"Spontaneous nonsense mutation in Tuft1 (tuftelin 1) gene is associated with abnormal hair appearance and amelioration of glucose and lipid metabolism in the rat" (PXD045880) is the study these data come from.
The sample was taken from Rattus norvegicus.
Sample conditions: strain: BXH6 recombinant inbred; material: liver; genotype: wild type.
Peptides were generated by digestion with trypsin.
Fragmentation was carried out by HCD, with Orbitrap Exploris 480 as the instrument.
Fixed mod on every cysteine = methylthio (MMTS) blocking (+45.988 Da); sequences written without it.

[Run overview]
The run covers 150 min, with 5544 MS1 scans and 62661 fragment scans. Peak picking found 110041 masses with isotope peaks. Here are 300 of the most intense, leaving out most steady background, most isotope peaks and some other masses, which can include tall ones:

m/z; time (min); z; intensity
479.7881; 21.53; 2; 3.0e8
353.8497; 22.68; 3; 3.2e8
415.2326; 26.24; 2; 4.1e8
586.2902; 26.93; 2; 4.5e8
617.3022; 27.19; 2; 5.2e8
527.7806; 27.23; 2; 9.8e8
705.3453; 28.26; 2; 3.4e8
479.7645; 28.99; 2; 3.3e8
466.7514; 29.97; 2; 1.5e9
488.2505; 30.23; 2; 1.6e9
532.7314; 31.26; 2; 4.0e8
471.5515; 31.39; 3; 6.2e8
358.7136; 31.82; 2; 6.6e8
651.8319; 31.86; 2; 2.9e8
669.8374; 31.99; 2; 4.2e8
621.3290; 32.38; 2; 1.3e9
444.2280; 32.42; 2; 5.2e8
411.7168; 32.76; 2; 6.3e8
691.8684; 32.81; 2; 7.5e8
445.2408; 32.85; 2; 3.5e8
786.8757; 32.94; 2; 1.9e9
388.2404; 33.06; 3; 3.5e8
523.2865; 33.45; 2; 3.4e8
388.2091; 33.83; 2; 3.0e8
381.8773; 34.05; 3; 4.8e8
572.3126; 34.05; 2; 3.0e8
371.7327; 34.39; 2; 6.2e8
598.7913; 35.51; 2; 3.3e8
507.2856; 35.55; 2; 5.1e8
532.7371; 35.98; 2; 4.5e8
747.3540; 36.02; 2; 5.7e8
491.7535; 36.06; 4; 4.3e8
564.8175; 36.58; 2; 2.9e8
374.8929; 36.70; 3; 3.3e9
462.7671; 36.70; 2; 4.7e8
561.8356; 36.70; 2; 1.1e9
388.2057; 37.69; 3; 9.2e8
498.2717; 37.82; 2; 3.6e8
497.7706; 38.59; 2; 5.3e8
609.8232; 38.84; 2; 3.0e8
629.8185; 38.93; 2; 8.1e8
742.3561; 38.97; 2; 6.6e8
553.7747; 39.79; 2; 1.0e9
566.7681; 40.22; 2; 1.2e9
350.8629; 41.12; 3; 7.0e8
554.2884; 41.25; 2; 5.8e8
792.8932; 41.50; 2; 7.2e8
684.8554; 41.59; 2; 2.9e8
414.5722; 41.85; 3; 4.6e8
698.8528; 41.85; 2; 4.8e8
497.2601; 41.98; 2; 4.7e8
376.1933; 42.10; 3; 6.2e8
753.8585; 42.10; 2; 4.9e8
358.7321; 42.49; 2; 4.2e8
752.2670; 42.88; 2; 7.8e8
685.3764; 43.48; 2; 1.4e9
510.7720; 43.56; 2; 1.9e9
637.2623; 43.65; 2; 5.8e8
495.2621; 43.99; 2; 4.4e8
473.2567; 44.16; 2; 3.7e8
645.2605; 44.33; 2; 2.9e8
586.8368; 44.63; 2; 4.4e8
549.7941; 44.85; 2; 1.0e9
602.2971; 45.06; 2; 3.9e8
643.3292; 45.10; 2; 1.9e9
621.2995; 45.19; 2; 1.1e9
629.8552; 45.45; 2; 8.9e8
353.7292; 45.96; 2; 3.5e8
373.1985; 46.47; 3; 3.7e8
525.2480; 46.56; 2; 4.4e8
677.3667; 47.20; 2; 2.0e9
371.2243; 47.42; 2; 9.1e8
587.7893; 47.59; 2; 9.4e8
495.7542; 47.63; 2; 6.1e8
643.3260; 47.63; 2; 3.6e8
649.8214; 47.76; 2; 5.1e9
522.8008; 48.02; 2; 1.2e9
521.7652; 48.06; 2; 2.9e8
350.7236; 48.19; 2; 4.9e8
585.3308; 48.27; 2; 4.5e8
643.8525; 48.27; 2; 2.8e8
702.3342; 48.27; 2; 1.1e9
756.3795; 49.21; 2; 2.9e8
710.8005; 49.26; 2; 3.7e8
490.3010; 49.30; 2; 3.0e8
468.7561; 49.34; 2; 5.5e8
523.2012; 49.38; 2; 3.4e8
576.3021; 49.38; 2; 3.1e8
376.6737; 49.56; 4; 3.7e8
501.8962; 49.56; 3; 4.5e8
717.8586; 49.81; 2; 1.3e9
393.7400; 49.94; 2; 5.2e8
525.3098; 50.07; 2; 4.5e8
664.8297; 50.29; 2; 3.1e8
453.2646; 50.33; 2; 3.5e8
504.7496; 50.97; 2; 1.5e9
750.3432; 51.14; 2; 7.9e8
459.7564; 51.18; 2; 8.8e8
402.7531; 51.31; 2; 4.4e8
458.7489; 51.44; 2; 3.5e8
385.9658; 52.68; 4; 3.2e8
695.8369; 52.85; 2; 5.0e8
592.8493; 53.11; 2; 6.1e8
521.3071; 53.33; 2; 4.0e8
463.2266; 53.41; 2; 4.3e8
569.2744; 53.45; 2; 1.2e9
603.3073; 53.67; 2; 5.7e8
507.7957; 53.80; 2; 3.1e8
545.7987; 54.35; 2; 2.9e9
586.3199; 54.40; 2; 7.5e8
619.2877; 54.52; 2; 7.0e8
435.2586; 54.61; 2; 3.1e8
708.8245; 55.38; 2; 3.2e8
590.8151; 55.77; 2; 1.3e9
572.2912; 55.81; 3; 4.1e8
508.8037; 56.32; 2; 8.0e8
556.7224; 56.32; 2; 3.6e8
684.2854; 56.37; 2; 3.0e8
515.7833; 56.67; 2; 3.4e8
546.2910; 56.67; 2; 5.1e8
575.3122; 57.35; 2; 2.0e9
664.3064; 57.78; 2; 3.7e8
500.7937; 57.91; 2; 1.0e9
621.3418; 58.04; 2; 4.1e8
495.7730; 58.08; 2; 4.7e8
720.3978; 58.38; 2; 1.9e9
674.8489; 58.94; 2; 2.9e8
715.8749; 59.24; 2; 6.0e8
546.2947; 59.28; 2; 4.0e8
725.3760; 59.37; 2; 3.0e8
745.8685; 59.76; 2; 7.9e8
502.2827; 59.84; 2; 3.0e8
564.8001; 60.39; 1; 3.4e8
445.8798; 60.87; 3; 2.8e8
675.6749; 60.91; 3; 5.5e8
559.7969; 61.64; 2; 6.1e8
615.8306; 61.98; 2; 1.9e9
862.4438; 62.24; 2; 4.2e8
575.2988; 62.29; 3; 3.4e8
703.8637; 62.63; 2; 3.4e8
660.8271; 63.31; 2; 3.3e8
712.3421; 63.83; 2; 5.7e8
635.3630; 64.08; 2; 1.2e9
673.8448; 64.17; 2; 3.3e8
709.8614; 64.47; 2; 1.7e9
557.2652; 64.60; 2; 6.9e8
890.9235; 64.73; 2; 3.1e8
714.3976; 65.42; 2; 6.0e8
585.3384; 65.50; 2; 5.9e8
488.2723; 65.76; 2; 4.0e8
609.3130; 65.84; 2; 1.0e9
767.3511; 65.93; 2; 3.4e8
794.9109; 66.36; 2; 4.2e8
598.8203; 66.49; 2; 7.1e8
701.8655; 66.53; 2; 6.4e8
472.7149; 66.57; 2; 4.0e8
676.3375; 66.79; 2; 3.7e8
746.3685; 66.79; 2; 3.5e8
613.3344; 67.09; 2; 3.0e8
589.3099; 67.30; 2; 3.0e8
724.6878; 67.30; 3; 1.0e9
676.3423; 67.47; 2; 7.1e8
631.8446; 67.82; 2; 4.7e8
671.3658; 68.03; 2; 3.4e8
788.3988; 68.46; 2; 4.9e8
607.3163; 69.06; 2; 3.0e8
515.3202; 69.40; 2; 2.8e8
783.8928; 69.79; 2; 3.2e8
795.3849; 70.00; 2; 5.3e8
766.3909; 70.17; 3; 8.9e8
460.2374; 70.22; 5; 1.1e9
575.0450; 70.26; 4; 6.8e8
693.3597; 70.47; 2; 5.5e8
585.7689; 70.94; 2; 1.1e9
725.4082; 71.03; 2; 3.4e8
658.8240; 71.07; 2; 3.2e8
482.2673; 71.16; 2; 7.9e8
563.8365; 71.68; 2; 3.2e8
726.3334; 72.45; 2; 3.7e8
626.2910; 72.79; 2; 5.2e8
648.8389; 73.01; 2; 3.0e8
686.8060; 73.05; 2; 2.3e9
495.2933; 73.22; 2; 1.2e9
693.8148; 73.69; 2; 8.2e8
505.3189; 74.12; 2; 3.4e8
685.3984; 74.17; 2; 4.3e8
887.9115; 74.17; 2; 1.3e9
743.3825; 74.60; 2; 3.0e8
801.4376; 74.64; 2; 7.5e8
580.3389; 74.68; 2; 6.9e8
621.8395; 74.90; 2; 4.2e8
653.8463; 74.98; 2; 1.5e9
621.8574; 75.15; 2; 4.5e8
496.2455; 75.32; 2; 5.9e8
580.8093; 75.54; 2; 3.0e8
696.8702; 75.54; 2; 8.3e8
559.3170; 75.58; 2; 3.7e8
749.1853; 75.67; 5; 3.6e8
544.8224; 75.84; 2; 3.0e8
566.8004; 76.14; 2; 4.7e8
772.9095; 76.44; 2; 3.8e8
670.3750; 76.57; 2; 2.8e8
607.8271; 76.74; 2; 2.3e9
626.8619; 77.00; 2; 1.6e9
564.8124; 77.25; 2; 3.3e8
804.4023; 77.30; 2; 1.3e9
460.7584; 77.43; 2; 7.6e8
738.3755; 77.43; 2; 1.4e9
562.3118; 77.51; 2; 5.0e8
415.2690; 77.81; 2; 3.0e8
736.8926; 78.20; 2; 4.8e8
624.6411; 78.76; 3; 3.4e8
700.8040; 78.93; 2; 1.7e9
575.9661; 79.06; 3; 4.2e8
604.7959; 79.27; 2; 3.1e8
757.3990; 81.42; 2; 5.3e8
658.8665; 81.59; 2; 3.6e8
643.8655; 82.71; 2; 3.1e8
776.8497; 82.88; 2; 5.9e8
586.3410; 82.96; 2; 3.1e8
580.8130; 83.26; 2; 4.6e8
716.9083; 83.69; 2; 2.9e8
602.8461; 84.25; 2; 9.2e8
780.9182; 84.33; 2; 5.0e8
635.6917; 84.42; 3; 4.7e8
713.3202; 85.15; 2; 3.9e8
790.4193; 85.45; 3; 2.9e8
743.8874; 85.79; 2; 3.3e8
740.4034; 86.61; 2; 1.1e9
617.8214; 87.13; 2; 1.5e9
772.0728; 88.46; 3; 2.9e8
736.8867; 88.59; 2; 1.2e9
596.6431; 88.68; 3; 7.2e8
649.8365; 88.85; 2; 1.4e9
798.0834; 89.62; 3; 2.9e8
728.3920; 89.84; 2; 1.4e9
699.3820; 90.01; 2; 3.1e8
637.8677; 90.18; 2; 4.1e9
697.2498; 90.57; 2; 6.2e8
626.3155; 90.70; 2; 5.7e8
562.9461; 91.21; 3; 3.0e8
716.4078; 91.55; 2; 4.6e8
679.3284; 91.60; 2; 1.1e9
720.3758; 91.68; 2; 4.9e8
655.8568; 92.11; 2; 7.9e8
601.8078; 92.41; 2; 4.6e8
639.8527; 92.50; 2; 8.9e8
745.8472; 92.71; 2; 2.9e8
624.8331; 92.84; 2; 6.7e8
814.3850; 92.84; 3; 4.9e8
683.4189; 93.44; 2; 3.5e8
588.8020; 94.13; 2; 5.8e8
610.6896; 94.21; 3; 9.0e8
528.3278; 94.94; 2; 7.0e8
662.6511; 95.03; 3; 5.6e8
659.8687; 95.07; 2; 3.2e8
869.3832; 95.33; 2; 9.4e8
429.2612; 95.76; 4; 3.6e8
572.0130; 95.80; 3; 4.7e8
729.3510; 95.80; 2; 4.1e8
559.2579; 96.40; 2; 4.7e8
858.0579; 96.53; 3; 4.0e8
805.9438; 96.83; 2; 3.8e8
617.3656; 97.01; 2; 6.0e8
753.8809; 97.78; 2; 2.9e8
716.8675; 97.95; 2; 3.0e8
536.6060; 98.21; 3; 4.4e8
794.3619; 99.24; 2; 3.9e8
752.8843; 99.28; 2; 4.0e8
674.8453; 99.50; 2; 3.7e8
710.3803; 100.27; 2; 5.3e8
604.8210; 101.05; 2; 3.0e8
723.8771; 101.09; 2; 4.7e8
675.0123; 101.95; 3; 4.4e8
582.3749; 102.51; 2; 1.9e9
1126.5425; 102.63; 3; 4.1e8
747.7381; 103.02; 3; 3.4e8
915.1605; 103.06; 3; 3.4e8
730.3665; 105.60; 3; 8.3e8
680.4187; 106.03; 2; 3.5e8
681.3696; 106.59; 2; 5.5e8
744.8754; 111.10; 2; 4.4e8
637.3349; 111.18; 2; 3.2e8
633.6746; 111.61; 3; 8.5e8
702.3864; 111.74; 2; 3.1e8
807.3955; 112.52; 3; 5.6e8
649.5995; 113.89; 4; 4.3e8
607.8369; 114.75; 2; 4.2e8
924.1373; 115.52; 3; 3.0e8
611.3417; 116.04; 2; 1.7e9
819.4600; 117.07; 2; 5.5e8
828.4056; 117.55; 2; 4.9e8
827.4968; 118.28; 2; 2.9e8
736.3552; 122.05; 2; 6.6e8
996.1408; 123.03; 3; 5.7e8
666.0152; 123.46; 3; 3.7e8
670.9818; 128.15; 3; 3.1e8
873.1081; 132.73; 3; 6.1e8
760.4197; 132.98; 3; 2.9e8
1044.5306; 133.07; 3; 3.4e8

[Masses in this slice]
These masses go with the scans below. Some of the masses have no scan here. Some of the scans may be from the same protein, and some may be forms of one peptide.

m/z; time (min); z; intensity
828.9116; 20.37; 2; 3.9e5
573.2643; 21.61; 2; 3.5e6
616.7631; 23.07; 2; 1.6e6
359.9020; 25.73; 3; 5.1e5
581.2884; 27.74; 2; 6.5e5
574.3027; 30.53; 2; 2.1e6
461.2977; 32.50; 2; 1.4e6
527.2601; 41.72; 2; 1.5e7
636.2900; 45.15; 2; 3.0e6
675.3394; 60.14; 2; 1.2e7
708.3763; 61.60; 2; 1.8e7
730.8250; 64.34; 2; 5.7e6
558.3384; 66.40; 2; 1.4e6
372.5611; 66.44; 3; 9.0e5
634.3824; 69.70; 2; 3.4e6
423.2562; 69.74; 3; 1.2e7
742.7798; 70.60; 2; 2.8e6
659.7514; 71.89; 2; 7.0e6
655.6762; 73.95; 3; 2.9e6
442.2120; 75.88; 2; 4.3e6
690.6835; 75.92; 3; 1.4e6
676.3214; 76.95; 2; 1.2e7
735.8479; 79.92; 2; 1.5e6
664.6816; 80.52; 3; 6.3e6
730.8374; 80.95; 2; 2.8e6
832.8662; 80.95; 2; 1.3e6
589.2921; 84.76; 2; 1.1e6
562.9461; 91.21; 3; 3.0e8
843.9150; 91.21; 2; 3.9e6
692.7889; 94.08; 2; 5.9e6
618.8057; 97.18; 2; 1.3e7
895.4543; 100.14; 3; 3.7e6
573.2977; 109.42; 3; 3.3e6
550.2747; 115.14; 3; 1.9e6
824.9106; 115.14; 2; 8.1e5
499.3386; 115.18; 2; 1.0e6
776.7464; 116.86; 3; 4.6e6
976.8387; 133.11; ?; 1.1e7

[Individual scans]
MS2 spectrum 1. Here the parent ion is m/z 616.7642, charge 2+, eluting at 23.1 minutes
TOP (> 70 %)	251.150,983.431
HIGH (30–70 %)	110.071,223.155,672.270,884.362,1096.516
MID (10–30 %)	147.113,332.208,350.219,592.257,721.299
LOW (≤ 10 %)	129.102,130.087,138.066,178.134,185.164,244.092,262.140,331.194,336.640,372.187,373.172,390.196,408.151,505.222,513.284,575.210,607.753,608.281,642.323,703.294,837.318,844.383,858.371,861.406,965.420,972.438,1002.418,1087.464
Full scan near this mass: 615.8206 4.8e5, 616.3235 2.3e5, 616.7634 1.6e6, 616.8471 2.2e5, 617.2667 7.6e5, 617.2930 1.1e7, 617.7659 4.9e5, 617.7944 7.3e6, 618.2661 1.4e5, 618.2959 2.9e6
Identified fragments:
m/z 575.210: y4
m/z 672.270: y5 +P
m/z 336.640: y5^2+
m/z 858.371: y7 +SV
m/z 1002.418: y9 +GS
m/z 607.753: precursor-H2O^2+
m/z 110.071: imm H
Best hit: ETGSSVPHNCR
Confidence: probable, 90%
Apparently also in the isolation window: HLVYESDQDK (2+), giving y1 147.113, b2 251.150, y2 262.140, b3 350.219, y3 390.196, y4 505.222, b4 513.284, y5 592.257, b5 642.323, y6 721.299, b7 844.383, y7 884.362, b8 972.438, y8 983.431, b9 1087.464, y9 1096.516

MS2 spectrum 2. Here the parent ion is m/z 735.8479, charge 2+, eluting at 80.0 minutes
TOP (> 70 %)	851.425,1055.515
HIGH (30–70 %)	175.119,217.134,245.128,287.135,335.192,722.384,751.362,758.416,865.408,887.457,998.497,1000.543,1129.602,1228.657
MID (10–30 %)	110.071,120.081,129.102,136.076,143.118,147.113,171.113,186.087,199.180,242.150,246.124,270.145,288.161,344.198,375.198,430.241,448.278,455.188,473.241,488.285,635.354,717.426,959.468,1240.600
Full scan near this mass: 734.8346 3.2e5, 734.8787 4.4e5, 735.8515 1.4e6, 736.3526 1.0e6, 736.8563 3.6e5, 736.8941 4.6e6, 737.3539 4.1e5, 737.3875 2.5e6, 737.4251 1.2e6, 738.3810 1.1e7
Identified fragments:
m/z 175.119: y1 +R
m/z 375.198: y3 +AE
m/z 488.285: y4 +L
m/z 635.354: y5 +F
m/z 722.384: y6 +S
m/z 851.425: y7 +E
m/z 998.497: y8 +F
m/z 1055.515: y9 +G
m/z 1240.600: y11 +GQ
m/z 287.135: y2-NH3
m/z 455.188: b5-H2O
m/z 120.081: imm F
Best hit: ETGQGFESFLAER
Confidence: secure, 99%

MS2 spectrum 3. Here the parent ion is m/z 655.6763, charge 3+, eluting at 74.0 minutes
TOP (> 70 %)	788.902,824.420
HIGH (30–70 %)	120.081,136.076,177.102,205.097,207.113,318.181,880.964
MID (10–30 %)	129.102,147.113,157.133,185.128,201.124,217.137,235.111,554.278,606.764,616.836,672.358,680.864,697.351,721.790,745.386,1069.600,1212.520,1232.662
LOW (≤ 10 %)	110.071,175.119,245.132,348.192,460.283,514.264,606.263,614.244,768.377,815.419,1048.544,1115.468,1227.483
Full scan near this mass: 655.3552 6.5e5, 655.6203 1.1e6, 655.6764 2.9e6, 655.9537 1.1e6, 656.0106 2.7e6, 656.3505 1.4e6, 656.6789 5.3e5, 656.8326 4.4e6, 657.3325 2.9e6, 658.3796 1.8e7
Identified fragments:
m/z 147.113: y1 +K
m/z 672.358: y6
m/z 1069.600: y10
m/z 1232.662: y11 +Y
m/z 616.836: y11^2+
m/z 680.864: y12^2+ +Q
m/z 745.386: y13^2+ +E
m/z 788.902: y14^2+ +S
m/z 824.420: y15^2+ +A
m/z 880.964: y16^2+ +L
m/z 205.097: b2 +GF
m/z 318.181: b3 +L
m/z 129.102: y1-H2O
m/z 815.419: y15-H2O^2+
m/z 177.102: a2
m/z 157.133: internal LA-CO
m/z 185.128: internal LA
m/z 120.081: imm F
m/z 136.076: imm Y
Best hit: GFLASEQYGALRPDLAEK
Confidence: secure, 99%

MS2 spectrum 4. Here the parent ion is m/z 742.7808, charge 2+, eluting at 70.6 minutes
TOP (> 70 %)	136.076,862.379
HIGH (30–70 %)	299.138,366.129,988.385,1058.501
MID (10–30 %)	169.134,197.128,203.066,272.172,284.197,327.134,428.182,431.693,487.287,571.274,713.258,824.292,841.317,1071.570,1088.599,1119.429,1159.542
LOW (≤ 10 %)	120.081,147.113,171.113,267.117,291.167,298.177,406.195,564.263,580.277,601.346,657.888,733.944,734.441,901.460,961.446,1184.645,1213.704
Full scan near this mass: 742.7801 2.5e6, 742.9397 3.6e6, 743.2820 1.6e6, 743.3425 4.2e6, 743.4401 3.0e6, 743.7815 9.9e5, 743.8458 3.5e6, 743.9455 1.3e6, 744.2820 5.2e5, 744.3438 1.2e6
Identified fragments:
m/z 147.113: y1 +K
m/z 291.167: y3 +GS
m/z 406.195: y4 +D
m/z 564.263: y6 +SA
m/z 713.258: y7 +C
m/z 841.317: y8 +Q
m/z 988.385: y9 +F
m/z 1119.429: y10 +M
m/z 203.066: b2 +SD
m/z 366.129: b3 +Y
m/z 824.292: y8-NH3
m/z 120.081: imm F
m/z 136.076: imm Y
Best hit: SDYMFQCSADGSK
Confidence: secure, 99%
Apparently also in the isolation window: YYTPVPCEPATAK (2+), giving b2 327.134, b3 428.182, y5 487.287, y8 862.379, y9 961.446, y10 1058.501, y11 1159.542

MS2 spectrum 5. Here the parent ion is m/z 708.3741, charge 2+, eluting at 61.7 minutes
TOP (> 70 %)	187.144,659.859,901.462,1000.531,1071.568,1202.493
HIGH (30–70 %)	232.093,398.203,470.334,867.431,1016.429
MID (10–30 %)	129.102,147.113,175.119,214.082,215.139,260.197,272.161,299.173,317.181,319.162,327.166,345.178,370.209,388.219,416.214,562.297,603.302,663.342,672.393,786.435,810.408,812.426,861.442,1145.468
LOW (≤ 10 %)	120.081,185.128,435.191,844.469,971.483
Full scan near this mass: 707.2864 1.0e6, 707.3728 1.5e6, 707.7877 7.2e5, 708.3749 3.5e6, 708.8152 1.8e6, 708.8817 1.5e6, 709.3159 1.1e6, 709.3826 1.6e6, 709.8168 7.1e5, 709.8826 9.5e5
Identified fragments:
m/z 147.113: y1 +K
m/z 260.197: y2 +L
m/z 470.334: y4 +PI
m/z 672.393: y6 +SD
m/z 786.435: y7 +N
m/z 901.462: y8 +D
m/z 1000.531: y9 +V
m/z 1071.568: y10 +A
m/z 232.093: b3 +SGS
m/z 345.178: b4 +L
m/z 416.214: b5 +A
m/z 129.102: y1-H2O
m/z 214.082: b3-H2O
m/z 327.166: b4-H2O
m/z 398.203: b5-H2O
m/z 317.181: a4
m/z 388.219: a5
m/z 185.128: internal LA
m/z 272.161: internal SLA
Best hit: SGSLAVDNSDPILK
Confidence: secure, 99%

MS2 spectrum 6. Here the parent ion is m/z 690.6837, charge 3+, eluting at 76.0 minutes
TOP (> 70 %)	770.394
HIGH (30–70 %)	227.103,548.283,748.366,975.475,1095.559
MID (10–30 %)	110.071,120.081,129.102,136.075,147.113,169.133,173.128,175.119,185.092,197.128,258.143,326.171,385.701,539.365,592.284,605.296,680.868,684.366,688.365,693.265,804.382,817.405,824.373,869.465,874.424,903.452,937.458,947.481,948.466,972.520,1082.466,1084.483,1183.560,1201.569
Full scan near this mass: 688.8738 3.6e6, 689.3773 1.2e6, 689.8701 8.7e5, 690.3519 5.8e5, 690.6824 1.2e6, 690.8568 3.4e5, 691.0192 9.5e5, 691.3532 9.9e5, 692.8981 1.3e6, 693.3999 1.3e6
Identified fragments:
m/z 175.119: y1 +R
m/z 770.394: y6
m/z 385.701: y6^2+
m/z 869.465: y7 +V
m/z 1095.559: y9 +PE
m/z 548.283: y9^2+
m/z 539.365: b5
m/z 688.365: b6 +C
m/z 817.405: b7 +E
m/z 874.424: b8 +G
m/z 975.475: b9 +T
m/z 1201.569: b11 +PE
m/z 948.466: b17^2+
m/z 120.081: b2-NH3^2+
m/z 1183.560: b11-H2O
m/z 592.284: b11-H2O^2+
m/z 947.481: a9
m/z 169.133: internal VP-CO
m/z 197.128: internal VP
m/z 227.103: internal PE
m/z 326.171: internal PEV
m/z 110.071: imm H
Best hit: RVVIACEGTPEVPVHFDR
Confidence: probable, 90%

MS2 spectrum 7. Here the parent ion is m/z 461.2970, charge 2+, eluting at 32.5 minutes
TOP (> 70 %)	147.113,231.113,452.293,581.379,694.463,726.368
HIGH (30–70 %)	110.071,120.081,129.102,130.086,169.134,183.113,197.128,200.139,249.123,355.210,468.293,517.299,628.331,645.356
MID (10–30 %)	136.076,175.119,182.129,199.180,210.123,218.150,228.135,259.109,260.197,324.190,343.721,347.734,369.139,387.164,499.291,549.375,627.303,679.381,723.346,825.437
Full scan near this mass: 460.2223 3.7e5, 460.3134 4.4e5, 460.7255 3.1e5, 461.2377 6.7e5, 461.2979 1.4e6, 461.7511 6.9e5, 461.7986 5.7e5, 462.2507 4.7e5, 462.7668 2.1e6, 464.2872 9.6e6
Identified fragments:
m/z 147.113: y1 +K
m/z 218.150: y2 +A
m/z 355.210: y3 +H
m/z 468.293: y4 +L
m/z 581.379: y5 +L
m/z 694.463: y6 +I
m/z 347.734: y6^2+
m/z 228.135: b2 +QV
m/z 129.102: y1-H2O
m/z 130.086: y1-NH3
m/z 210.123: b2-H2O
m/z 324.190: b3-NH3
m/z 549.375: b5-H2O
m/z 343.721: b6-H2O^2+
m/z 200.139: a2
m/z 452.293: precursor-H2O^2+
m/z 110.071: imm H
Best hit: QVILLHAK
Confidence: secure, 99%

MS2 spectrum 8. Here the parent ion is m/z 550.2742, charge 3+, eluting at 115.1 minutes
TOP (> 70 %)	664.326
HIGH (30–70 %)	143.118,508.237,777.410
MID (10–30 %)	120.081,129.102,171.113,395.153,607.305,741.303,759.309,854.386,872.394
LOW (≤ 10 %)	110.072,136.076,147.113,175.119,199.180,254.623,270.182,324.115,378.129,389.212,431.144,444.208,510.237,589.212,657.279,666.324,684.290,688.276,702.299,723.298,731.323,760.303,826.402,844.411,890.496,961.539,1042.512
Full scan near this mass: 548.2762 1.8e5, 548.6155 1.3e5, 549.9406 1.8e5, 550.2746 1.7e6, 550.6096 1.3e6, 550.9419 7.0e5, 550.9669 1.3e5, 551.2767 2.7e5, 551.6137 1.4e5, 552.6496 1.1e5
Identified fragments:
m/z 175.119: y1 +R
m/z 324.115: y2 +C
m/z 395.153: y3 +A
m/z 508.237: y4 +L
m/z 254.623: y4^2+
m/z 607.305: y5 +V
m/z 664.326: y6 +G
m/z 777.410: y7 +I
m/z 389.212: y7^2+
m/z 890.496: y8 +I
m/z 961.539: y9 +A
m/z 171.113: b2 +GL
m/z 444.208: b5 +GTD
m/z 688.276: b7 +ED
m/z 759.309: b8 +A
m/z 872.394: b9 +I
m/z 1042.512: b11 +IG
m/z 378.129: y3-NH3
m/z 741.303: b8-H2O
m/z 854.386: b9-H2O
m/z 143.118: a2
m/z 731.323: a8
m/z 270.182: internal IGV
m/z 431.144: internal DEDA
Best hit: GLGTDEDAIIGVLACR
Confidence: secure, 99%

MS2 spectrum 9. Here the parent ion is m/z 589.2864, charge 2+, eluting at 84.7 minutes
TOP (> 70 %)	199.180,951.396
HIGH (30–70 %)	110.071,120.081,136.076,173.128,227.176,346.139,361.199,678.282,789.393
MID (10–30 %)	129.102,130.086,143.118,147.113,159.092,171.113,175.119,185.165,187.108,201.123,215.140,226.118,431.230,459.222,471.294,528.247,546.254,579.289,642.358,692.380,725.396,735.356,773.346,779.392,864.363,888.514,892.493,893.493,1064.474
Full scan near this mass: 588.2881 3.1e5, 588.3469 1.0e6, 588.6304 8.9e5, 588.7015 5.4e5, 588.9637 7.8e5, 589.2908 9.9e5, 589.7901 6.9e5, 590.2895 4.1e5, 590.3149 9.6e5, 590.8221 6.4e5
Identified fragments:
m/z 175.119: y1 +R
m/z 361.199: y2 +W
m/z 678.282: y5 +SDD
m/z 864.363: y6 +W
m/z 951.396: y7 +S
m/z 1064.474: y8 +L
m/z 227.176: b2 +LL
m/z 199.180: a2
m/z 159.092: imm W
Best hit: LLSWSDDWR
Confidence: secure, 99%

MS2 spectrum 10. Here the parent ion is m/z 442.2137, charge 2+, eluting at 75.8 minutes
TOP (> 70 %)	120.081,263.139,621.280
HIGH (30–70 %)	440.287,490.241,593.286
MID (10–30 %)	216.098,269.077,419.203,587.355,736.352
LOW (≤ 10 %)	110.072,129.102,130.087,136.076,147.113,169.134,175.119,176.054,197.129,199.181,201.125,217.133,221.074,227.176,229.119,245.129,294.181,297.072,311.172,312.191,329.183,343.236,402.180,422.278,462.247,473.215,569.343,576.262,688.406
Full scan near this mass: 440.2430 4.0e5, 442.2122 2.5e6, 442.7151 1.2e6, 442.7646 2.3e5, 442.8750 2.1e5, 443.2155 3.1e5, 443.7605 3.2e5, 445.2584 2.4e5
Identified fragments:
m/z 147.113: y1 +K
m/z 343.236: y3 +PV
m/z 440.287: y4 +P
m/z 587.355: y5 +F
m/z 294.181: y5^2+
m/z 736.352: y6 +C
m/z 297.072: b2 +FC
m/z 129.102: y1-H2O
m/z 130.087: y1-NH3
m/z 422.278: y4-H2O
m/z 269.077: a2
m/z 120.081: imm F
Best hit: FCFPPVK
Confidence: secure, 99%

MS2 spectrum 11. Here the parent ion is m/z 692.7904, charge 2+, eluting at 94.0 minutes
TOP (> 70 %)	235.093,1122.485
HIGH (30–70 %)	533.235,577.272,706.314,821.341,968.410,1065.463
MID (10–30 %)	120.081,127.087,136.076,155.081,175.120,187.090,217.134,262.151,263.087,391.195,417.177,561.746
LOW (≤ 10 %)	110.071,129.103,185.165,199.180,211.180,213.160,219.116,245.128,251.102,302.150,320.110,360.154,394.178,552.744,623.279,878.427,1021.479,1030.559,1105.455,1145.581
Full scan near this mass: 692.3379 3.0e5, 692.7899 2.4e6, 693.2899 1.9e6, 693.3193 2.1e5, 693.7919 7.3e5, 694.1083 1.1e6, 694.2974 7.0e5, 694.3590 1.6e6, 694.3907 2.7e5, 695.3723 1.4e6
Identified fragments:
m/z 175.120: y1 +R
m/z 262.151: y2 +S
m/z 391.195: y3 +E
m/z 577.272: y4 +W
m/z 706.314: y5 +E
m/z 821.341: y6 +D
m/z 968.410: y7 +F
m/z 1065.463: y8 +P
m/z 533.235: y8^2+
m/z 1122.485: y9 +G
m/z 561.746: y9^2+
m/z 263.087: b2 +CL
m/z 320.110: b3 +G
m/z 1105.455: y9-NH3
m/z 552.744: y9-H2O^2+
m/z 235.093: a2
m/z 127.087: internal GP-CO
m/z 155.081: internal GP
m/z 217.134: internal PF-CO
m/z 245.128: internal PF
m/z 302.150: internal GPF
m/z 360.154: internal PFD
m/z 417.177: internal GPFD
m/z 120.081: imm F
Best hit: CLGPFDEWESR
Confidence: secure, 99%

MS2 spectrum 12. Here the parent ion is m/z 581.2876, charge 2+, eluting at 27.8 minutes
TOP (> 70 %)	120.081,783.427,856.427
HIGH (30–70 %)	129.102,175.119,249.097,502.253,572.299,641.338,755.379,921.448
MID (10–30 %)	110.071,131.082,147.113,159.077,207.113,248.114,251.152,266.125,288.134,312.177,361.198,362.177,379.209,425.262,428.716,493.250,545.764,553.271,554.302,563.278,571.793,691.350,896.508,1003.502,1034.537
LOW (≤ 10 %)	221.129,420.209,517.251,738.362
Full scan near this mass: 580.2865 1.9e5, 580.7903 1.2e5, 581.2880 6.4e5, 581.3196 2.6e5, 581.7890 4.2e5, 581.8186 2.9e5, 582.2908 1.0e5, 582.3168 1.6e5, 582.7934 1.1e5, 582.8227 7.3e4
Identified fragments:
m/z 175.119: y1 +R
m/z 312.177: y2 +H
m/z 425.262: y3 +L
m/z 554.302: y4 +E
m/z 641.338: y5 +S
m/z 755.379: y6 +N
m/z 856.427: y7 +T
m/z 428.716: y7^2+
m/z 1003.502: y8 +F
m/z 502.253: y8^2+
m/z 545.764: y9^2+ +S
m/z 159.077: b2 +AS
m/z 738.362: y6-NH3
m/z 420.209: y7-NH3^2+
m/z 493.250: y8-H2O^2+
m/z 288.134: b3-H2O
m/z 131.082: a2
m/z 251.152: internal LH
m/z 110.071: imm H
m/z 120.081: imm F
Best hit: ASFTNSELHR
Confidence: secure, 99%

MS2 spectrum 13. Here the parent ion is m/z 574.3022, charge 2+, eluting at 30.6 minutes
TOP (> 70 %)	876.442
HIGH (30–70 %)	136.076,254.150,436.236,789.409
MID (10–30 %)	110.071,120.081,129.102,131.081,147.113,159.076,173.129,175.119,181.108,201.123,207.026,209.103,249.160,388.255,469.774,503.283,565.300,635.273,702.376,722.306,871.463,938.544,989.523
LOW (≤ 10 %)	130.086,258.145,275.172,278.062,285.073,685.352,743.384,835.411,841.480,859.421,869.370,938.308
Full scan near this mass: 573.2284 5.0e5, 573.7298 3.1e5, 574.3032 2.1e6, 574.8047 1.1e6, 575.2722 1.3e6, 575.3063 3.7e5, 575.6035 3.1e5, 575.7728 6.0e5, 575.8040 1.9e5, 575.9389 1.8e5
Identified fragments:
m/z 147.113: y1 +K
m/z 275.172: y2 +Q
m/z 388.255: y3 +L
m/z 503.283: y4 +D
m/z 702.376: y6 +QA
m/z 789.409: y7 +S
m/z 876.442: y8 +S
m/z 989.523: y9 +L
m/z 159.076: b2 +AS
m/z 129.102: y1-H2O
m/z 130.086: y1-NH3
m/z 258.145: y2-NH3
m/z 685.352: y6-NH3
m/z 859.421: y8-NH3
m/z 254.150: b3-H2O
m/z 131.081: a2
m/z 565.300: precursor-H2O^2+
m/z 173.129: internal SL-CO
m/z 201.123: internal SL
Best hit: ASLSSQADLQK
Confidence: secure, 99%

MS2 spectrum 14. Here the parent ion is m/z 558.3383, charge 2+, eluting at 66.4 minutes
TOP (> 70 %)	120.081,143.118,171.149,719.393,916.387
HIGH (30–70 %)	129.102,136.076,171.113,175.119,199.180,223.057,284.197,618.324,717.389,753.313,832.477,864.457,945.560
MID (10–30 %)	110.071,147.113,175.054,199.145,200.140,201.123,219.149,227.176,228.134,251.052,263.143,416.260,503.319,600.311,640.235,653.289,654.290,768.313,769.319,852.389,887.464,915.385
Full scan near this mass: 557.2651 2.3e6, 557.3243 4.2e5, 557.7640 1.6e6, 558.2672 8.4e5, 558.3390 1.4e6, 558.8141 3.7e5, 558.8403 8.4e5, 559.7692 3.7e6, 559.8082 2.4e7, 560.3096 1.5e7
Identified fragments:
m/z 147.113: y1 +K
m/z 503.319: y5
m/z 719.393: y7 +TD
m/z 832.477: y8 +I
m/z 945.560: y9 +L
m/z 171.113: b2 +AV
m/z 284.197: b3 +L
m/z 129.102: y1-H2O
m/z 143.118: a2
Best hit: AVLITDGSVLK
Confidence: secure, 99%

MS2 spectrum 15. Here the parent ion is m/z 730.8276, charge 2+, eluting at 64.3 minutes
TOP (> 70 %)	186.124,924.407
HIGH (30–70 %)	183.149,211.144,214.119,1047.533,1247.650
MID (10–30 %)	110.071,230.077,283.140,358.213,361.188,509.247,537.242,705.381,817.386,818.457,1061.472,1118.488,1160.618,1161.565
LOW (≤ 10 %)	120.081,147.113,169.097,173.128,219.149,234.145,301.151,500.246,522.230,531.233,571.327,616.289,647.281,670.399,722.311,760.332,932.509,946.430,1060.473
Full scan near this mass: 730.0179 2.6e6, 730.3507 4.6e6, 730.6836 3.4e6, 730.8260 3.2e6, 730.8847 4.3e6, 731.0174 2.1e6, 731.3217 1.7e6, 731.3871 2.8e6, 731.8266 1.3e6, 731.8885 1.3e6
Identified fragments:
m/z 924.407: y7
m/z 1061.472: y8 +H
m/z 531.233: y8^2+
m/z 1118.488: y9 +G
m/z 616.289: y10^2+ +L
m/z 230.077: b2 +ND
m/z 537.242: b5 +LGH
m/z 522.230: y8-H2O^2+
m/z 509.247: a5
m/z 722.311: precursor-NH3^2+
m/z 110.071: imm H
m/z 120.081: imm F
Best hit: NDLGHPFCENLR
Confidence: probable, 90%

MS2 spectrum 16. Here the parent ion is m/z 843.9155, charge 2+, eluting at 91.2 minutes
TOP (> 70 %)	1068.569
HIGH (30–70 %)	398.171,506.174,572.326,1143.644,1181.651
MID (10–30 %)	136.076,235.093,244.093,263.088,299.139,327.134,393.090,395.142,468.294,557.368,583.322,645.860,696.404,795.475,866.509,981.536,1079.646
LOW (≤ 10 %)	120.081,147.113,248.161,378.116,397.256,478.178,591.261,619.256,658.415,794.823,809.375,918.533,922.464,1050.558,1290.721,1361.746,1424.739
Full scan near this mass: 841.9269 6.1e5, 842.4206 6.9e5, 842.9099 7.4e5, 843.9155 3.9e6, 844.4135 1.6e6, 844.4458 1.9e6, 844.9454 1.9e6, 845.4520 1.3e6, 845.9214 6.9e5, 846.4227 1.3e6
Identified fragments:
m/z 147.113: y1 +K
m/z 397.256: y3 +HL
m/z 468.294: y4 +A
m/z 583.322: y5 +D
m/z 696.404: y6 +L
m/z 795.475: y7 +V
m/z 866.509: y8 +A
m/z 981.536: y9 +D
m/z 1068.569: y10 +S
m/z 1181.651: y11 +I
m/z 1424.739: y13 +DQ
m/z 263.088: b2 +IC
m/z 378.116: b3 +D
m/z 506.174: b4 +Q
m/z 619.256: b5 +I
m/z 1050.558: y10-H2O
m/z 235.093: a2
m/z 478.178: a4
m/z 591.261: a5
m/z 244.093: internal DQ
m/z 393.090: internal CDQ
Best hit: ICDQISDAVLDAHLK
Confidence: secure, 99%

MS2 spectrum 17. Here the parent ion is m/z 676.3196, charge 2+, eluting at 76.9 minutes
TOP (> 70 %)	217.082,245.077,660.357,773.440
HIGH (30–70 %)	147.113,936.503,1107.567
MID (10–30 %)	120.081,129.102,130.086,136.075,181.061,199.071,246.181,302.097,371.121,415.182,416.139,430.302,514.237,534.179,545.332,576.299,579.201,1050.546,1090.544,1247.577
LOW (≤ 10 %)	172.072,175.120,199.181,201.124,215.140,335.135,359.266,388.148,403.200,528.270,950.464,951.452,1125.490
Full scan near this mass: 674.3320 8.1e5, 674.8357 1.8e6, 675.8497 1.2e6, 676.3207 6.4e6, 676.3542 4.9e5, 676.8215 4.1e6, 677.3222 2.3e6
Identified fragments:
m/z 147.113: y1 +K
m/z 246.181: y2 +V
m/z 359.266: y3 +L
m/z 430.302: y4 +A
m/z 545.332: y5 +D
m/z 660.357: y6 +D
m/z 773.440: y7 +L
m/z 936.503: y8 +Y
m/z 1050.546: y9 +N
m/z 1107.567: y10 +G
m/z 245.077: b2 +DE
m/z 302.097: b3 +G
m/z 416.139: b4 +N
m/z 579.201: b5 +Y
m/z 129.102: y1-H2O
m/z 130.086: y1-NH3
m/z 1090.544: y10-NH3
m/z 217.082: a2
m/z 388.148: a4
m/z 172.072: internal GN
m/z 335.135: internal GNY
m/z 415.182: internal LDDA
m/z 136.075: imm Y
Best hit: DEGNYLDDALVK
Confidence: probable, 90%

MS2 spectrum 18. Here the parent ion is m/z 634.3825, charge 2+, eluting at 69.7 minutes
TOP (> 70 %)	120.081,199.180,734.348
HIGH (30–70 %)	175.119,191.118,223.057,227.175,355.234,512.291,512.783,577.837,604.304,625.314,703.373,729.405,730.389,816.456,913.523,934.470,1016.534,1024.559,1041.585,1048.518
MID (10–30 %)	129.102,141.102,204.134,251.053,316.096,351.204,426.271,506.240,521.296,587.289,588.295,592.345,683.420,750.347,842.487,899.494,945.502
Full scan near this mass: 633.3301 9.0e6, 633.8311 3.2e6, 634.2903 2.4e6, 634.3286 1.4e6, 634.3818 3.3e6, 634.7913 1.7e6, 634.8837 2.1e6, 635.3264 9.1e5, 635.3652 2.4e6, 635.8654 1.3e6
Identified fragments:
m/z 204.134: y2 +GK
m/z 351.204: y3 +F
m/z 592.345: y5 +LQ
m/z 729.405: y6 +H
m/z 842.487: y7 +L
m/z 913.523: y8 +A
m/z 1041.585: y9 +Q
m/z 521.296: y9^2+
m/z 577.837: y10^2+ +L
m/z 227.175: b2 +IL
m/z 355.234: b3 +Q
m/z 426.271: b4 +A
m/z 129.102: y1-H2O
m/z 1024.559: y9-NH3
m/z 512.783: y9-NH3^2+
m/z 199.180: a2
m/z 120.081: imm F
Best hit: ILQALHLQFGK
Confidence: secure, 99%

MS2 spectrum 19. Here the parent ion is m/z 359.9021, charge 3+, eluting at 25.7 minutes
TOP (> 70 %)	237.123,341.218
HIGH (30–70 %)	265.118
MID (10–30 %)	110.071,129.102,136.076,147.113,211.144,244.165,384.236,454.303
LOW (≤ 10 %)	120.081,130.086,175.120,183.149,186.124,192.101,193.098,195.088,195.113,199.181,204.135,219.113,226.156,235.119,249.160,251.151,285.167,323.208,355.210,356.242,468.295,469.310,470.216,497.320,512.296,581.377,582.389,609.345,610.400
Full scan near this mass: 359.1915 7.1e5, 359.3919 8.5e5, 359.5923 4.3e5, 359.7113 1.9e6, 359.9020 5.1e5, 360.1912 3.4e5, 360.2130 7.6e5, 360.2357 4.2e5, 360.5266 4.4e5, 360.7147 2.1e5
Identified fragments: nothing assigned
Best hit: no confident match

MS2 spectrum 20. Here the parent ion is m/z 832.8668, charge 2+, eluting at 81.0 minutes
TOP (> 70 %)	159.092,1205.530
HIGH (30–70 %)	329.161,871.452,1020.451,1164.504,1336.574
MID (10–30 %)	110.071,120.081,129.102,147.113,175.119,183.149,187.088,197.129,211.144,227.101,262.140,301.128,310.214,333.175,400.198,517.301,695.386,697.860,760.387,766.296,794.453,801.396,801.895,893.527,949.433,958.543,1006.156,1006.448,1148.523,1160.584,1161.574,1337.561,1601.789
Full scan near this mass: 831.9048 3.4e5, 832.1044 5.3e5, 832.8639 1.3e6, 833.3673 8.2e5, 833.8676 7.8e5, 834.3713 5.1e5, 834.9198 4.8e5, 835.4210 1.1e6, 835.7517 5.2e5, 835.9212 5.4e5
Identified fragments:
m/z 147.113: y1 +K
m/z 262.140: y2 +D
m/z 333.175: y3 +A
m/z 517.301: y5 +AL
m/z 871.452: y8 +PEQ
m/z 1020.451: y9 +C
m/z 1205.530: y11 +GQ
m/z 1336.574: y12 +M
m/z 329.161: b3 +AAW
m/z 129.102: y1-H2O
m/z 227.101: internal PE
m/z 159.092: imm W
Best hit: AAWMGQCPEQALADK
Confidence: secure, 99%

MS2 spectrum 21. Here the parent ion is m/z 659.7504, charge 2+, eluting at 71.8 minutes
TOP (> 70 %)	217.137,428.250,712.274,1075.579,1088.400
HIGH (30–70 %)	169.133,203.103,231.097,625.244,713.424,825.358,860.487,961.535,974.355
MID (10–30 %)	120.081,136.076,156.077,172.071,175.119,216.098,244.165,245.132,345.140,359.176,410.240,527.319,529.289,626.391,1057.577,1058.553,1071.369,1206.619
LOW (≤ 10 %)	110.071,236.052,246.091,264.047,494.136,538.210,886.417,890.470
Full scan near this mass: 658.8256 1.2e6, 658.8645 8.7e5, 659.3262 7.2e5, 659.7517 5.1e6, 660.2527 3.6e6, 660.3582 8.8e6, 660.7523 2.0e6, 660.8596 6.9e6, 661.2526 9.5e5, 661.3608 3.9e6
Identified fragments:
m/z 175.119: y1 +R
m/z 538.210: y4 +CVD
m/z 625.244: y5 +S
m/z 712.274: y6 +S
m/z 825.358: y7 +L
m/z 974.355: y8 +C
m/z 1088.400: y9 +N
m/z 231.097: b2 +TE
m/z 345.140: b3 +N
m/z 494.136: b4 +C
m/z 1071.369: y9-NH3
m/z 203.103: a2
m/z 236.052: internal NC-CO
m/z 264.047: internal NC
Best hit: TENCLSSCVDR
Confidence: secure, 99%
Apparently also in the isolation window: IMNTFSVVPSPK (2+), giving y2 244.165, b2 245.132, b3 359.176, y4 428.250, y5 527.319, y6 626.391, y8 860.487, y9 961.535, y10 1075.579, y11 1206.619

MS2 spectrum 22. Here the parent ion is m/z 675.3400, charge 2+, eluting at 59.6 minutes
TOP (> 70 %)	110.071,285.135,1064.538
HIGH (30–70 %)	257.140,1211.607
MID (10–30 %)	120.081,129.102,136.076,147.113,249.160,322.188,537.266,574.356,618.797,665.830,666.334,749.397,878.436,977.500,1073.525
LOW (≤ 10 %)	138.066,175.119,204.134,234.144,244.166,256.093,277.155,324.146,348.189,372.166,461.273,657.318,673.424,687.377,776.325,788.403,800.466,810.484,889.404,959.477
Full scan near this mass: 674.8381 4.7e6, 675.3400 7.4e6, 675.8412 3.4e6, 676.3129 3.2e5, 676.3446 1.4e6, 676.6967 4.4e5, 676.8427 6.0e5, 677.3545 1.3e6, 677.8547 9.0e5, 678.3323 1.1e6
Identified fragments:
m/z 147.113: y1 +K
m/z 234.144: y2 +S
m/z 348.189: y3 +N
m/z 461.273: y4 +L
m/z 574.356: y5 +L
m/z 673.424: y6 +V
m/z 810.484: y7 +H
m/z 959.477: y8 +C
m/z 1073.525: y9 +N
m/z 537.266: y9^2+
m/z 618.797: y10^2+ +Y
m/z 277.155: b2 +IY
m/z 776.325: b6
m/z 889.404: b7 +L
m/z 129.102: y1-H2O
m/z 249.160: a2
m/z 666.334: precursor-H2O^2+
m/z 110.071: imm H
m/z 136.076: imm Y
Best hit: IYNCHVLLNSK
Confidence: secure, 99%

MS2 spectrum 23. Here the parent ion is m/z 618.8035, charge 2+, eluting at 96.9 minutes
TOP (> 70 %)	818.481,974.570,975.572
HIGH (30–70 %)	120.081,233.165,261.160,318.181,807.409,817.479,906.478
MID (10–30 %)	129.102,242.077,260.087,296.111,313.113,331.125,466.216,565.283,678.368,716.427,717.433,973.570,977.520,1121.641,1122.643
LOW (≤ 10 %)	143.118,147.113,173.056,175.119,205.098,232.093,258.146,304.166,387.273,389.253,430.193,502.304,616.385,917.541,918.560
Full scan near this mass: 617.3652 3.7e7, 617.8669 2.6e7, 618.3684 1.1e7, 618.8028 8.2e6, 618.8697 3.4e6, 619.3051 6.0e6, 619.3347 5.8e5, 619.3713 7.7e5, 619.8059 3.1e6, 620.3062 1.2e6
Identified fragments:
m/z 147.113: y1 +K
m/z 296.111: y2 +C
m/z 466.216: y4 +GL
m/z 565.283: y5 +V
m/z 678.368: y6 +I
m/z 807.409: y7 +E
m/z 906.478: y8 +V
m/z 977.520: y9 +A
m/z 173.056: b2 +DG
m/z 260.087: b3 +S
m/z 331.125: b4 +A
m/z 430.193: b5 +V
m/z 129.102: y1-H2O
m/z 242.077: b3-H2O
m/z 313.113: b4-H2O
m/z 232.093: a3
m/z 258.146: internal SAV
Best hit: DGSAVEIVGLCK
Confidence: secure, 99%
Apparently also in the isolation window: IFGVTTLDIVR (2+), giving y1 175.119, b2 261.160, b3 318.181, y3 387.273, y6 716.427, y7 817.479, y9 973.570

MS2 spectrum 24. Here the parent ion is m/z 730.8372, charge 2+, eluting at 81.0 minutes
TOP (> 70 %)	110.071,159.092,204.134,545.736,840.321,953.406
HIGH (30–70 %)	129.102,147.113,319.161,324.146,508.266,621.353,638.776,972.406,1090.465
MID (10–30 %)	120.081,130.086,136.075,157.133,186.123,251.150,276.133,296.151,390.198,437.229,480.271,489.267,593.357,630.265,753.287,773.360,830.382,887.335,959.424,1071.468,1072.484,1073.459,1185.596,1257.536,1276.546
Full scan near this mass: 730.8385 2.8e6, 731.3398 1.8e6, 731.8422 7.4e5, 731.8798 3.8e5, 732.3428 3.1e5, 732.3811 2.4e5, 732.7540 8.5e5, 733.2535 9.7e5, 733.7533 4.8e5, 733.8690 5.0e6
Identified fragments:
m/z 147.113: y1 +K
m/z 204.134: y2 +G
m/z 319.161: y3 +D
m/z 390.198: y4 +A
m/z 489.267: y5 +V
m/z 753.287: y7 +CD
m/z 840.321: y8 +S
m/z 953.406: y9 +L
m/z 1090.465: y10 +H
m/z 545.736: y10^2+
m/z 1276.546: y11 +W
m/z 638.776: y11^2+
m/z 508.266: b4
m/z 621.353: b5 +L
m/z 972.406: b8 +SCD
m/z 1071.468: b9 +V
m/z 1257.536: b11 +AD
m/z 129.102: y1-H2O
m/z 130.086: y1-NH3
m/z 186.123: y2-H2O
m/z 630.265: y11-NH3^2+
m/z 157.133: a2
m/z 480.271: a4
m/z 593.357: a5
m/z 251.150: internal HL
m/z 296.151: internal WH-CO
m/z 324.146: internal WH
m/z 437.229: internal LWH
m/z 110.071: imm H
m/z 159.092: imm W
Best hit: ALWHLSCDVADGK
Confidence: secure, 99%

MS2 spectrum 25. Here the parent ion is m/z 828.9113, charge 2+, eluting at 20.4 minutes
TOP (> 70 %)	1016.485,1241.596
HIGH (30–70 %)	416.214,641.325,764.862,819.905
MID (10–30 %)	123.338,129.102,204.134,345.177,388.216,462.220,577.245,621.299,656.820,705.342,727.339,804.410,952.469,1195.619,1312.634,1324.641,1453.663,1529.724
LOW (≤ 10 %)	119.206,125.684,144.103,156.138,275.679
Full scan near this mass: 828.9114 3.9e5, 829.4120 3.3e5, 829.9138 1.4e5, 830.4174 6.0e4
Identified fragments:
m/z 204.134: y2 +GK
m/z 462.220: y4 +EE
m/z 577.245: y5 +D
m/z 705.342: y6 +K
m/z 804.410: y7 +V
m/z 1016.485: y9 +PD
m/z 1241.596: y11 +PQ
m/z 621.299: y11^2+
m/z 1312.634: y12 +A
m/z 656.820: y12^2+
m/z 764.862: y14^2+ +TD
m/z 345.177: b3 +KTD
m/z 416.214: b4 +A
m/z 641.325: b6 +PQ
m/z 952.469: b9 +PDV
m/z 1324.641: b12 +KDE
m/z 1453.663: b13 +E
m/z 727.339: b13^2+
m/z 129.102: y1-H2O
m/z 388.216: a4
m/z 819.905: precursor-H2O^2+
Best hit: KTDAPQPDVKDEEGK
Confidence: secure, 99%

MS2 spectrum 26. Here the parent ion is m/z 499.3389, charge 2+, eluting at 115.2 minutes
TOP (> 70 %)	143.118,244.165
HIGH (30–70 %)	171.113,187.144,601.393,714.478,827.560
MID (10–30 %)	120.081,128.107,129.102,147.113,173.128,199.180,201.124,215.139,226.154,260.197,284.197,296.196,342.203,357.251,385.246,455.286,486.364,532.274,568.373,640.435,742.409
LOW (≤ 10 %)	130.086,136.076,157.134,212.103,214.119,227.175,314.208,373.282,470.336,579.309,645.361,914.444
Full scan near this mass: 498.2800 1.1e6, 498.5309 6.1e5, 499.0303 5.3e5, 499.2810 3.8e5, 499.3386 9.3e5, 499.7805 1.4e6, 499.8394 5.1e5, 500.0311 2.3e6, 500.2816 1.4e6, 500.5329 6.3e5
Identified fragments:
m/z 147.113: y1 +K
m/z 260.197: y2 +I
m/z 373.282: y3 +L
m/z 486.364: y4 +L
m/z 601.393: y5 +D
m/z 714.478: y6 +I
m/z 827.560: y7 +L
m/z 171.113: b2 +GL
m/z 284.197: b3 +L
m/z 129.102: y1-H2O
m/z 130.086: y1-NH3
m/z 143.118: a2
m/z 199.180: internal LL-CO
m/z 227.175: internal LL
m/z 342.203: internal LID
m/z 455.286: internal LLID
Best hit: GLLIDLLIK
Confidence: secure, 99%

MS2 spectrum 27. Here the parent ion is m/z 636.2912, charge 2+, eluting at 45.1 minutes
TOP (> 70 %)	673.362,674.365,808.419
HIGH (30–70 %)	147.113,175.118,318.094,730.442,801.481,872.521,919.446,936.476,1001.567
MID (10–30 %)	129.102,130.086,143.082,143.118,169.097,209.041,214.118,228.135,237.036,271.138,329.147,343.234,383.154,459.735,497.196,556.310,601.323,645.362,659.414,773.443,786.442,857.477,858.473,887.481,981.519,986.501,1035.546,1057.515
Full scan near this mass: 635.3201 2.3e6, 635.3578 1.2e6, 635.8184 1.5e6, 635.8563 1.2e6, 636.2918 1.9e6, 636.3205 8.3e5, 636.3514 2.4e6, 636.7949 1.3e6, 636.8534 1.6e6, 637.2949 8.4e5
Identified fragments:
m/z 147.113: y1 +K
m/z 343.234: y3 +PV
m/z 645.362: y6 +NTS
m/z 808.419: y7 +Y
m/z 936.476: y8 +Q
m/z 1035.546: y9 +V
m/z 237.036: b2 +CS
m/z 129.102: y1-H2O
m/z 130.086: y1-NH3
m/z 919.446: y8-NH3
m/z 459.735: y8-H2O^2+
m/z 318.094: b3-H2O
m/z 209.041: a2
Best hit: CSVQYNTSPVK
Confidence: secure, 99%

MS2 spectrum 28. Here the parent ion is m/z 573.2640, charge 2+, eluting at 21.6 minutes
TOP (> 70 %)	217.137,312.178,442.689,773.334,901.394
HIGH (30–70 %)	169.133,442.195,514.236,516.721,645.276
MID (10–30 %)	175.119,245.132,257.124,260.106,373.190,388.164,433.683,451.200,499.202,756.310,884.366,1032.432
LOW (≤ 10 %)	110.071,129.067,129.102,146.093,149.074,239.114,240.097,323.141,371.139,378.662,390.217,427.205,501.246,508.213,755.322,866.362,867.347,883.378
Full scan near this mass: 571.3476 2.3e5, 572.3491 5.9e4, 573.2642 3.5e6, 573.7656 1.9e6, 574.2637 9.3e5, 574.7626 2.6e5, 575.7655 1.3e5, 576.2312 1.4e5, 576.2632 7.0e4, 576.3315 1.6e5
Identified fragments:
m/z 175.119: y1 +R
m/z 312.178: y2 +H
m/z 427.205: y3 +D
m/z 514.236: y4 +S
m/z 645.276: y5 +M
m/z 323.141: y5^2+
m/z 773.334: y6 +Q
m/z 901.394: y7 +Q
m/z 451.200: y7^2+
m/z 1032.432: y8 +M
m/z 516.721: y8^2+
m/z 245.132: b2 +IM
m/z 373.190: b3 +Q
m/z 501.246: b4 +Q
m/z 755.322: y6-H2O
m/z 756.310: y6-NH3
m/z 378.662: y6-NH3^2+
m/z 883.378: y7-H2O
m/z 884.366: y7-NH3
m/z 442.195: y7-H2O^2+
m/z 442.689: y7-NH3^2+
m/z 508.213: y8-NH3^2+
m/z 217.137: a2
m/z 257.124: internal QQ
m/z 260.106: internal MQ
m/z 388.164: internal MQQ
m/z 110.071: imm H
Best hit: IMQQMSDHR
Confidence: secure, 99%

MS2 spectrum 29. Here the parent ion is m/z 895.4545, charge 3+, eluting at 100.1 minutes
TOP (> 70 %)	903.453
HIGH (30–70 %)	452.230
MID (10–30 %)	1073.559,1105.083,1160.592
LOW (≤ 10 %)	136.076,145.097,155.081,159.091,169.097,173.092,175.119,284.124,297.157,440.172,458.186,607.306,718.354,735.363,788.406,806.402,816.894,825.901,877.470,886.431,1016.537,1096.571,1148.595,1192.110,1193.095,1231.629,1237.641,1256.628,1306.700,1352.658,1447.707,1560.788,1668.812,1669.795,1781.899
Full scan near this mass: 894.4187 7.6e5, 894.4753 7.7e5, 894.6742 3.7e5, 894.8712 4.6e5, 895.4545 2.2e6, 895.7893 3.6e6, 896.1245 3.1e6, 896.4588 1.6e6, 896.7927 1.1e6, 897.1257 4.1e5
Identified fragments:
m/z 175.119: y1 +R
m/z 607.306: y5
m/z 735.363: y6 +Q
m/z 806.402: y7 +A
m/z 903.453: y8 +P
m/z 452.230: y8^2+
m/z 1016.537: y9 +L
m/z 1073.559: y10 +G
m/z 1160.592: y11 +S
m/z 1231.629: y12 +A
m/z 1447.707: y14 +DT
m/z 1560.788: y15 +L
m/z 1105.083: y21^2+
m/z 1148.595: y22^2+ +S
m/z 1192.110: y23^2+ +S
m/z 1256.628: y24^2+ +E
m/z 173.092: b2 +AT
m/z 1237.641: b12
m/z 1352.658: b13 +D
m/z 1668.812: b17
m/z 1781.899: b18 +L
m/z 886.431: y8-NH3
m/z 1096.571: y21-NH3^2+
m/z 155.081: b2-H2O
m/z 284.124: b3-H2O
m/z 458.186: b5-H2O
m/z 718.354: b14-H2O^2+
m/z 825.901: b17-H2O^2+
m/z 145.097: a2
m/z 169.097: internal PA
m/z 297.157: internal PAQ
Best hit: ATESSPLTTHVLDTASGLPAQGLCLR
Confidence: secure, 99%

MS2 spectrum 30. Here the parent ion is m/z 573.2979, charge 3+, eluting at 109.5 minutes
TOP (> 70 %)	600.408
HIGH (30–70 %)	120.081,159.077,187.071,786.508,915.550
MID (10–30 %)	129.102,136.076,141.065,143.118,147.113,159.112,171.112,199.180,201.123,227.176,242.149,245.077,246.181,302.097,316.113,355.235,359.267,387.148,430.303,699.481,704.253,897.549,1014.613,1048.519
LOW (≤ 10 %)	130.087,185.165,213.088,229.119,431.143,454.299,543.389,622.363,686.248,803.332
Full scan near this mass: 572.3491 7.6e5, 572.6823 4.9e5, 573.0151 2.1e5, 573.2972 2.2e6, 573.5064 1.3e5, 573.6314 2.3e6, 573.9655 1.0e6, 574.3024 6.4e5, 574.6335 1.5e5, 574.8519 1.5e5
Identified fragments:
m/z 147.113: y1 +K
m/z 246.181: y2 +V
m/z 359.267: y3 +L
m/z 430.303: y4 +A
m/z 543.389: y5 +L
m/z 600.408: y6 +G
m/z 699.481: y7 +V
m/z 786.508: y8 +S
m/z 915.550: y9 +E
m/z 1014.613: y10 +V
m/z 187.071: b2 +GE
m/z 302.097: b3 +D
m/z 431.143: b4 +E
m/z 704.253: b7 +AAM
m/z 803.332: b8 +V
m/z 129.102: y1-H2O
m/z 130.087: y1-NH3
m/z 897.549: y9-H2O
m/z 686.248: b7-H2O
m/z 159.077: a2
m/z 143.118: internal GL-CO
m/z 171.112: internal GL
m/z 201.123: internal VE-CO
m/z 229.119: internal VE
m/z 242.149: internal GLA
m/z 245.077: internal ED
m/z 316.113: internal DEA
m/z 355.235: internal GLAL
m/z 387.148: internal DEAA
Best hit: GEDEAAMVESVGLALVK
Confidence: secure, 99%

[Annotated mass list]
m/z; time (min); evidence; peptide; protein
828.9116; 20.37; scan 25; KTDAPQPDVKDEEGK; Canx
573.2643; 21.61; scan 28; IMQQMSDHR; Ddah1
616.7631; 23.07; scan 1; ETGSSVPHNCR; Rnase4
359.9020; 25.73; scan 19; unassigned; -
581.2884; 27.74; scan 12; ASFTNSELHR; Ptpn23
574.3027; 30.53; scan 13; ASLSSQADLQK; Cobl
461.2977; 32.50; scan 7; QVILLHAK; Dcakd
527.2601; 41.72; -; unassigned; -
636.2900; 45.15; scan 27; CSVQYNTSPVK; BWK3 (Q5VLR6)
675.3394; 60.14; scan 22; IYNCHVLLNSK; Nit1
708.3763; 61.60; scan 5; SGSLAVDNSDPILK; Agl
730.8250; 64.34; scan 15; NDLGHPFCENLR; Agl
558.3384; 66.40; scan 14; AVLITDGSVLK; Chm
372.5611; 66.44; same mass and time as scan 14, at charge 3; AVLITDGSVLK; Chm
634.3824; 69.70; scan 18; ILQALHLQFGK; Gne
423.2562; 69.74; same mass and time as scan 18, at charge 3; ILQALHLQFGK; Gne
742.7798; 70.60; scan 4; SDYMFQCSADGSK; Gss
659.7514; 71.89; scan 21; TENCLSSCVDR; Timm8b
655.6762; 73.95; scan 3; GFLASEQYGALRPDLAEK; Nt5c
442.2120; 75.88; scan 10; FCFPPVK; Gne
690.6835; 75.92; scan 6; RVVIACEGTPEVPVHFDR; Rnase4
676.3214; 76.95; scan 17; DEGNYLDDALVK; a variant or close relative of Anxa4
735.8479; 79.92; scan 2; ETGQGFESFLAER; Mov10
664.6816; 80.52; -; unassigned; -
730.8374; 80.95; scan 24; ALWHLSCDVADGK; Agl
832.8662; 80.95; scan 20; AAWMGQCPEQALADK; Dhrs7l1
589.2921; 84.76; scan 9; LLSWSDDWR; Nt5c
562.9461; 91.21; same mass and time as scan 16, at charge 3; ICDQISDAVLDAHLK; Mat1a
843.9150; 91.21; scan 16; ICDQISDAVLDAHLK; Mat1a
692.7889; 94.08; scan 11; CLGPFDEWESR; Agl
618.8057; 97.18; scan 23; DGSAVEIVGLCK; Agl
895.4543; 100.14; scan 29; ATESSPLTTHVLDTASGLPAQGLCLR; 5-hydroxyisourate hydrolase (A6HXK1)
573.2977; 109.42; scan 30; GEDEAAMVESVGLALVK; Gne
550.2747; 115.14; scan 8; GLGTDEDAIIGVLACR; Anxa4
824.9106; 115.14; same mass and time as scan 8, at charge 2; GLGTDEDAIIGVLACR; Anxa4
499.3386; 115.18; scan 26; GLLIDLLIK; Chm
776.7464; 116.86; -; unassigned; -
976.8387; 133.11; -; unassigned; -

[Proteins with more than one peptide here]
- Scans 1 and 6: 2 peptides of Ribonuclease 4 (Rnase4, O55004). These scans cover residues 111-121 and 130-147 of its 147 residues.
- Scans 3 and 9: 2 peptides of 5', 3'-nucleotidase, cytosolic (Nt5c, D3ZWR1). These scans cover residues 104-121 and 241-249 of its 259 residues.
- Scans 5, 11, 15, 23 and 24: 5 peptides of Glycogen debranching enzyme (Agl, A6HVA9). These scans cover residues 136-146, 253-265, 876-889, 950-961 and 1280-1291 of its 1532 residues.
- Scans 8 and 17: 2 peptides of Annexin A4 (Anxa4, P55260) or of its close relatives.
- Scans 10, 18 and 30: 3 peptides of Bifunctional UDP-N-acetylglucosamine 2-epimerase/N-acetylmannosamine kinase (Gne, O35826). These scans cover residues 78-94, 343-353 and 387-393 of its 722 residues.
- Scans 14 and 26: 2 peptides of Rab proteins geranylgeranyltransferase component A 1 (Chm, P37727). These scans cover residues 237-245 and 452-462 of its 650 residues.